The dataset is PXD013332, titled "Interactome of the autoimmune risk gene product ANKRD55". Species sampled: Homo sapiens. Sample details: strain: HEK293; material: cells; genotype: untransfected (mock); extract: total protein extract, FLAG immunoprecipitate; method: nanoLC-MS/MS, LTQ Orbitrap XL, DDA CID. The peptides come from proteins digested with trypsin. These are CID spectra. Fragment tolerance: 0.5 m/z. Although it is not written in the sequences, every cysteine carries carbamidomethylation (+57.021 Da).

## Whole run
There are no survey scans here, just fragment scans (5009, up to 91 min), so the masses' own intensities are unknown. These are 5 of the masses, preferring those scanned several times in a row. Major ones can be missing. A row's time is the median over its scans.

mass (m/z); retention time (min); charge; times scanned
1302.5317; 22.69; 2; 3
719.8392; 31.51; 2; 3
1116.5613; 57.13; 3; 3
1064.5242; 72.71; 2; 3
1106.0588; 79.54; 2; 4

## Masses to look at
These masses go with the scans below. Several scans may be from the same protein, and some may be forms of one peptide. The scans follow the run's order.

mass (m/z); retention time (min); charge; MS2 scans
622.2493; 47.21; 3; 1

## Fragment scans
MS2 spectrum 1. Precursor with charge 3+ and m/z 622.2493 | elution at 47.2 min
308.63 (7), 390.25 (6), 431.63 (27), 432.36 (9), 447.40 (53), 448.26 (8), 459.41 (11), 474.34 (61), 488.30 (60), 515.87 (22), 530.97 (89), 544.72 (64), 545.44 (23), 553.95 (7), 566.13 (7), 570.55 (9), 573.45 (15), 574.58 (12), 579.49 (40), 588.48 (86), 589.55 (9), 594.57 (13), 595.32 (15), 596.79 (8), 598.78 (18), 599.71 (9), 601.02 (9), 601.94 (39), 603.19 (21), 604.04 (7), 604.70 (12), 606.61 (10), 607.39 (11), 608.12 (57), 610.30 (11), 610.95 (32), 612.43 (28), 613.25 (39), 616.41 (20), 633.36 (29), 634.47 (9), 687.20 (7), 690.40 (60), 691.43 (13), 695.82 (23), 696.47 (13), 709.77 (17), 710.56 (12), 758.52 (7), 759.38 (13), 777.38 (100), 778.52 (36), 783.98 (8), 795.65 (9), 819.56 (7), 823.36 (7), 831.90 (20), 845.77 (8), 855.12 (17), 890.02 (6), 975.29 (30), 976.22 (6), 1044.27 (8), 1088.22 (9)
Assignment: TEAQGEEDDAEGQDQDK
P(correct): 0.90
From: Isoform 5 of AP-3 complex subunit delta-1 (AP3D1, O14617-5) (or a close relative)
Peak identities:
- y_3+, 390.25
- b_9++, 488.30
- b_11-H2O++, 579.49
- b_11++, 588.48
- b_12-H2O++, 608.12
- y_5+, 633.36
- y_5+ iso1, 634.47
- y_6+, 690.40
- y_6+ iso1, 691.43
- y_7+, 819.56
- b_9+, 975.29
- b_9+ iso1, 976.22

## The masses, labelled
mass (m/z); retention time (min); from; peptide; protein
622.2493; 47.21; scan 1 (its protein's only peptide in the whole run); TEAQGEEDDAEGQDQDK; AP3D1 (or a close relative) (rests on one peptide)